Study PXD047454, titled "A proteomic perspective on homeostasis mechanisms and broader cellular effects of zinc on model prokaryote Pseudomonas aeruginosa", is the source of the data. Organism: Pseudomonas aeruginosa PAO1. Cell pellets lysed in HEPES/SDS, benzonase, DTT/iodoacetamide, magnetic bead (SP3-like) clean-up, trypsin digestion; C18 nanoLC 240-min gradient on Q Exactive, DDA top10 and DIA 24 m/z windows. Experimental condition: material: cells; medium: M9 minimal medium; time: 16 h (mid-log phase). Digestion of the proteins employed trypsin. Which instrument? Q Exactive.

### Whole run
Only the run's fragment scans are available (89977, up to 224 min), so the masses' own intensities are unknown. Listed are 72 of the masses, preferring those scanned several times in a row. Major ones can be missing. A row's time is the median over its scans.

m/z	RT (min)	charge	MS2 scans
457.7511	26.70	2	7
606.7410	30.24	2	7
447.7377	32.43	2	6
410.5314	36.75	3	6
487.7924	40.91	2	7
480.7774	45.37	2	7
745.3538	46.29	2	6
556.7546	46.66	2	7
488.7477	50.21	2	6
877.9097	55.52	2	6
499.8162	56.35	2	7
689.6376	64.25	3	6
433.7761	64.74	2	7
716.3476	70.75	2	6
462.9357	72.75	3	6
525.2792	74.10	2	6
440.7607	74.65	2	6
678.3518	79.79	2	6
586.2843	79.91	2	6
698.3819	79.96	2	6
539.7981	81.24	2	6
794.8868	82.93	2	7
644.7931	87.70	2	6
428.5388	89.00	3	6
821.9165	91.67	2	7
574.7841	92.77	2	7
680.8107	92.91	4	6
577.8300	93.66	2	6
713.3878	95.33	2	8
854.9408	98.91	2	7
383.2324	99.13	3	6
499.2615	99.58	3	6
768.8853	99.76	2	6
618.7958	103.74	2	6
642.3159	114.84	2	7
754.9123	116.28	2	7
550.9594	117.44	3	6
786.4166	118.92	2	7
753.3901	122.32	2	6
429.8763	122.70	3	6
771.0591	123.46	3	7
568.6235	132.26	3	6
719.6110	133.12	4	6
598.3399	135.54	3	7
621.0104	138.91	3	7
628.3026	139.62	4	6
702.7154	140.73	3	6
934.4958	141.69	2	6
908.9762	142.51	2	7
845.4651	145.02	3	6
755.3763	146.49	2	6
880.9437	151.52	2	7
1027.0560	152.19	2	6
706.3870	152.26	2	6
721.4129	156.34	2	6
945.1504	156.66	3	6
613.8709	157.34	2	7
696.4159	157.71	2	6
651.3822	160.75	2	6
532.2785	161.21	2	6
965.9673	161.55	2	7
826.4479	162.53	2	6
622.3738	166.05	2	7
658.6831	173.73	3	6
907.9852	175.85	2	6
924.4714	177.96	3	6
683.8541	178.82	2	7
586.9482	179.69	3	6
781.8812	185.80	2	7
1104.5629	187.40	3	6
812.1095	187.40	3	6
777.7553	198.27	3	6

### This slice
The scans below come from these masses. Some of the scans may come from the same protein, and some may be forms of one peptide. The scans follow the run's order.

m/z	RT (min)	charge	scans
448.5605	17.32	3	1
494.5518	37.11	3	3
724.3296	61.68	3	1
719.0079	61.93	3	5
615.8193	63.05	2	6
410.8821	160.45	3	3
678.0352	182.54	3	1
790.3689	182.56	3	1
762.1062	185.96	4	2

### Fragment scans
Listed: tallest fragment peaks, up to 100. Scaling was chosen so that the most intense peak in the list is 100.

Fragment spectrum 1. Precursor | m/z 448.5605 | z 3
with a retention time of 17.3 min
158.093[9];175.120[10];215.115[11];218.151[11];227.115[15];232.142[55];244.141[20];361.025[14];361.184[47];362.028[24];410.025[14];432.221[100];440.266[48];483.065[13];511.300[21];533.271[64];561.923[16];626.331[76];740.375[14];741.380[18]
Best candidate: SRPVADNATAEGR (prob. 0.99)
Protein: Outer membrane porin F (oprF, P13794)
Peak labels:
ion	m/z
y1-NH3	158.093
y1	175.120
y2-NH3	215.115
b2-NH3	227.115
y2	232.142
b2	244.141
y3	361.184
y4	432.221
b4	440.266
b5	511.300
y5	533.271
b6	626.331
b7	740.375

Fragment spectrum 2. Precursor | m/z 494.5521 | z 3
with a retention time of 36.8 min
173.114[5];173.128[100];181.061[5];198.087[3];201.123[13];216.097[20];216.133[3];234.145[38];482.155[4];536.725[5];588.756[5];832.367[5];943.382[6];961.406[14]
Best candidate: no peptide assigned

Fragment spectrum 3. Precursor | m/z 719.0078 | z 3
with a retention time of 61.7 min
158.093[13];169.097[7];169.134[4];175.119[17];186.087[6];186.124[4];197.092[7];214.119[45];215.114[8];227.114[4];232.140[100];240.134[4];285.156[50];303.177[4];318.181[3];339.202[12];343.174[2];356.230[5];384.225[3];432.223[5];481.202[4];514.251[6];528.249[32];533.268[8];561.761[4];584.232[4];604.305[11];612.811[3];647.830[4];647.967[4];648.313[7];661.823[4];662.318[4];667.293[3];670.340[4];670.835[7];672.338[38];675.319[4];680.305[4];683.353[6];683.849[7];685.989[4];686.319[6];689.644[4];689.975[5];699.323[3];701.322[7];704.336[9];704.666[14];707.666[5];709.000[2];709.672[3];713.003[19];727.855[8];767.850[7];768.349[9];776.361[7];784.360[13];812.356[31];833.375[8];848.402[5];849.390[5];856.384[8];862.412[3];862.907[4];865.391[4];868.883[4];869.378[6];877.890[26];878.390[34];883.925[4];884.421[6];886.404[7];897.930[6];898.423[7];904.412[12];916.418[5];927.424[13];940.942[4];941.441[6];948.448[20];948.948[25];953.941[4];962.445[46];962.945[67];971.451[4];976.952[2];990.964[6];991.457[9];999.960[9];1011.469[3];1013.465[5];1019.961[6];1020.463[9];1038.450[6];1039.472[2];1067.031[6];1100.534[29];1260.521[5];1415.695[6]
Relative to scan 1, the neutral mass is about 811.34 Da heavier. The peaks in common include that scan's y1, y2, y4 and y5.
Best candidate: VNAVGYGESRPVADNATAEGR with a sodium ion in place of a proton (+21.982 Da) (unlocalised) (prob. 0.90)
Protein: Outer membrane porin F (oprF, P13794)
Peak labels:
ion	m/z
y1-NH3	158.093
y1	175.119
internal-NA	186.087
a2	186.124
b2-NH3	197.092
b2	214.119
y2-NH3	215.114
y2	232.140
b3	285.156
y3-H2O	343.174
a4	356.230
b4	384.225
y4	432.223
b10++	528.249
y5	533.268
b6	604.305
b13++	661.823
y13++	672.338
y20+++	685.989
y20+++ 13C	686.319
y7-NH3	701.322
parent-H2O+++	713.003
b15-NH3++	767.850
b15-NH3++ 13C	768.349
b15++	776.361
a8	784.360
b8	812.356
y8	833.375
b17++	862.412
b17++ 13C	862.907
y17-NH3++	877.890
y17-NH3++ 13C	878.390
y17++	886.404
b18++	897.930
y9	904.412
y18-NH3++	927.424
b19++	962.445
y19-NH3++	962.945
y19++	971.451
b20++	990.964
b20++ 13C	991.457
y20-NH3++	1019.961
y20-NH3++ 13C	1020.463
y11	1100.534

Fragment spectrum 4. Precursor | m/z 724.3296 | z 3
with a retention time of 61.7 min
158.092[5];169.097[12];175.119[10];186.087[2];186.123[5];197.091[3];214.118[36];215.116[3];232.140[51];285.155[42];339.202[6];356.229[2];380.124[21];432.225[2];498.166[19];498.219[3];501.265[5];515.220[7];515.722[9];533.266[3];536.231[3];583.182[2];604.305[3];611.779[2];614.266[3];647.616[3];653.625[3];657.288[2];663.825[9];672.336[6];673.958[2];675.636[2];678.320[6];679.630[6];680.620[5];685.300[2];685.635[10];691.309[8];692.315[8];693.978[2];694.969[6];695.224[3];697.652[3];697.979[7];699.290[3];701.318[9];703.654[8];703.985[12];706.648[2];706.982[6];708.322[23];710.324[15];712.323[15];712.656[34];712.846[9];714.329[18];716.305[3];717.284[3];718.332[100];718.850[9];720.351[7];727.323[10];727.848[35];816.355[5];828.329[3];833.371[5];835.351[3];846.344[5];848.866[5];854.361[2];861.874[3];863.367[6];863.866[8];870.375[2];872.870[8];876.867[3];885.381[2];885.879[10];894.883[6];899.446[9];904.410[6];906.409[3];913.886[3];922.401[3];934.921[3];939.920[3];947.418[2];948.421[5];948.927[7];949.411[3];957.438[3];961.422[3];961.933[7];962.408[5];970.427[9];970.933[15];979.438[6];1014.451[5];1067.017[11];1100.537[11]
Relative to scan 3, this peptide measures about 15.97 Da heavier. Recurring here: scan 3's y1, y2, y4, y5, y8, y9, y11 and y13++. Moved by the same mass, divided by the ion's charge: that scan's b8 to 828.329, b10++ to 536.231, b19++ to 970.427, y19++ to 979.438, y20+++ to 691.309.
Best candidate: VNAVGYGESRPVADNATAEGR with a calcium ion in place of two protons (+37.947 Da); the site is not settled (prob. 0.90)
Protein: Outer membrane porin F (oprF, P13794)
Peak labels:
ion	m/z
y1-NH3	158.092
y1	175.119
internal-NA	186.087
a2	186.123
b2-NH3	197.091
b2	214.118
y2-NH3	215.116
y2	232.140
b3	285.155
y4	432.225
y5	533.266
b10++	536.231
b6	604.305
y13-NH3++	663.825
y13++	672.336
y20+++	691.309
y7-NH3	701.318
parent-H2O+++	718.332
b14++	727.323
y8-NH3	816.355
b8	828.329
y8	833.371
b17-NH3++	861.874
y17-H2O++	885.381
y17-NH3++	885.879
y9	904.410
y18-H2O++	934.921
b19-H2O++	961.422
b19++	970.427
y19-NH3++	970.933
y19++	979.438
y11	1100.537

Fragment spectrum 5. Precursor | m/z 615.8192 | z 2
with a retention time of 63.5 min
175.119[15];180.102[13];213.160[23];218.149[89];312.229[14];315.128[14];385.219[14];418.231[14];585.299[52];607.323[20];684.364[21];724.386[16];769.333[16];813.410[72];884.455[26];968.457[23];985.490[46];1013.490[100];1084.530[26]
Best candidate: RVEAEVEAEAK (prob. 0.99)
Protein: Outer membrane porin F (oprF, P13794)
Peak labels:
ion	m/z
y2	218.149
b3	385.219
y4	418.231
b5	585.299
b6	684.364
b7	813.410
b8	884.455
a9	985.490
b9	1013.490
b10	1084.530

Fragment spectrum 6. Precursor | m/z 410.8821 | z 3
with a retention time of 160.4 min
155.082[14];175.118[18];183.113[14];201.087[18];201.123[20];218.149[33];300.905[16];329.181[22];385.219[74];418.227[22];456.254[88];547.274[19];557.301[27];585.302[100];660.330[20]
Same neutral mass as scan 5, in a different charge state, but 97 min later. Recurring here: scan 5's b3, b5, y2 and y4.
Best candidate: RVEAEVEAEAK (prob. 0.99)
Protein: Outer membrane porin F (oprF, P13794)
Peak labels:
ion	m/z
internal-EA	201.087
y2-NH3	201.123
y2	218.149
y3-H2O	329.181
b3	385.219
y4	418.227
b4	456.254
y5	547.274
a5	557.301
b5	585.302

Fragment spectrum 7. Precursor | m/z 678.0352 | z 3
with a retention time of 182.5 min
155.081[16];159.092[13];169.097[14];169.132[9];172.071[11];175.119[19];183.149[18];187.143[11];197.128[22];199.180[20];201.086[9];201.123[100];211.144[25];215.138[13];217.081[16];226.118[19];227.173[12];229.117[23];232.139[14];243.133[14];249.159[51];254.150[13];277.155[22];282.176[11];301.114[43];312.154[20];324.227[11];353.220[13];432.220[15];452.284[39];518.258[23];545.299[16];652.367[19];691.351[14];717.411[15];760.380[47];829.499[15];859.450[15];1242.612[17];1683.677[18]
Best candidate: unidentified

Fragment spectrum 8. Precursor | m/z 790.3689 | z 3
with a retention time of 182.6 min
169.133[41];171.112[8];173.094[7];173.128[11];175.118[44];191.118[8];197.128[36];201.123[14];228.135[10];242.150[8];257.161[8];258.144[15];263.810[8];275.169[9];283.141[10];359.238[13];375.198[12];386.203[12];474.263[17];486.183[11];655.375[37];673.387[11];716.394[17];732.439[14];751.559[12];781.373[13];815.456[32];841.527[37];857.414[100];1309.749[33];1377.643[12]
Best candidate: unassigned

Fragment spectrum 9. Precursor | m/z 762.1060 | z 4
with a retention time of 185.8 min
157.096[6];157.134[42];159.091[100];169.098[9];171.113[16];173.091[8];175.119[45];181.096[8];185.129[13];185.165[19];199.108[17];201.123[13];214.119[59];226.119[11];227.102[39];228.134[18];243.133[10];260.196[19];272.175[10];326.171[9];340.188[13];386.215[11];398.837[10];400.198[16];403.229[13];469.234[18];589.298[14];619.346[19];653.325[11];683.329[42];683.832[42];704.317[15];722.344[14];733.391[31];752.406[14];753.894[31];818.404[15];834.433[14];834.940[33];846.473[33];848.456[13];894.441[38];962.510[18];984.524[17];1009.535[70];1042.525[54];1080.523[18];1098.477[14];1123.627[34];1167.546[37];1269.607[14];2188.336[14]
Best candidate: no peptide assigned
A peptide near this m/z would explain some peaks: VNWLYINPEVFK [z=2] - b2 214.119, b3 400.198, y5 619.346, y6 733.391, y7 846.473, y8 1009.535

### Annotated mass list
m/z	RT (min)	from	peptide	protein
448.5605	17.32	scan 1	SRPVADNATAEGR	oprF
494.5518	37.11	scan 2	no label	-
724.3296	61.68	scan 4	VNAVGYGESRPVADNATAEGR, carrying a calcium ion in place of two protons (+37.947 Da) at an undetermined site	oprF
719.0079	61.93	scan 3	VNAVGYGESRPVADNATAEGR and a sodium ion in place of a proton (+21.982 Da), position not fixed by the fragments	oprF
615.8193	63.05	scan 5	RVEAEVEAEAK	oprF
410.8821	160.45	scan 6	RVEAEVEAEAK	oprF
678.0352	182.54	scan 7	no label	-
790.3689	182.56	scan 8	no label	-
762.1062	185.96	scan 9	no label	-

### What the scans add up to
- Scans 1, 3, 4, 5 and 6: 3 peptides of Outer membrane porin F (oprF, P13794). These scans cover residues 315-335 and 340-350 of its 350 residues.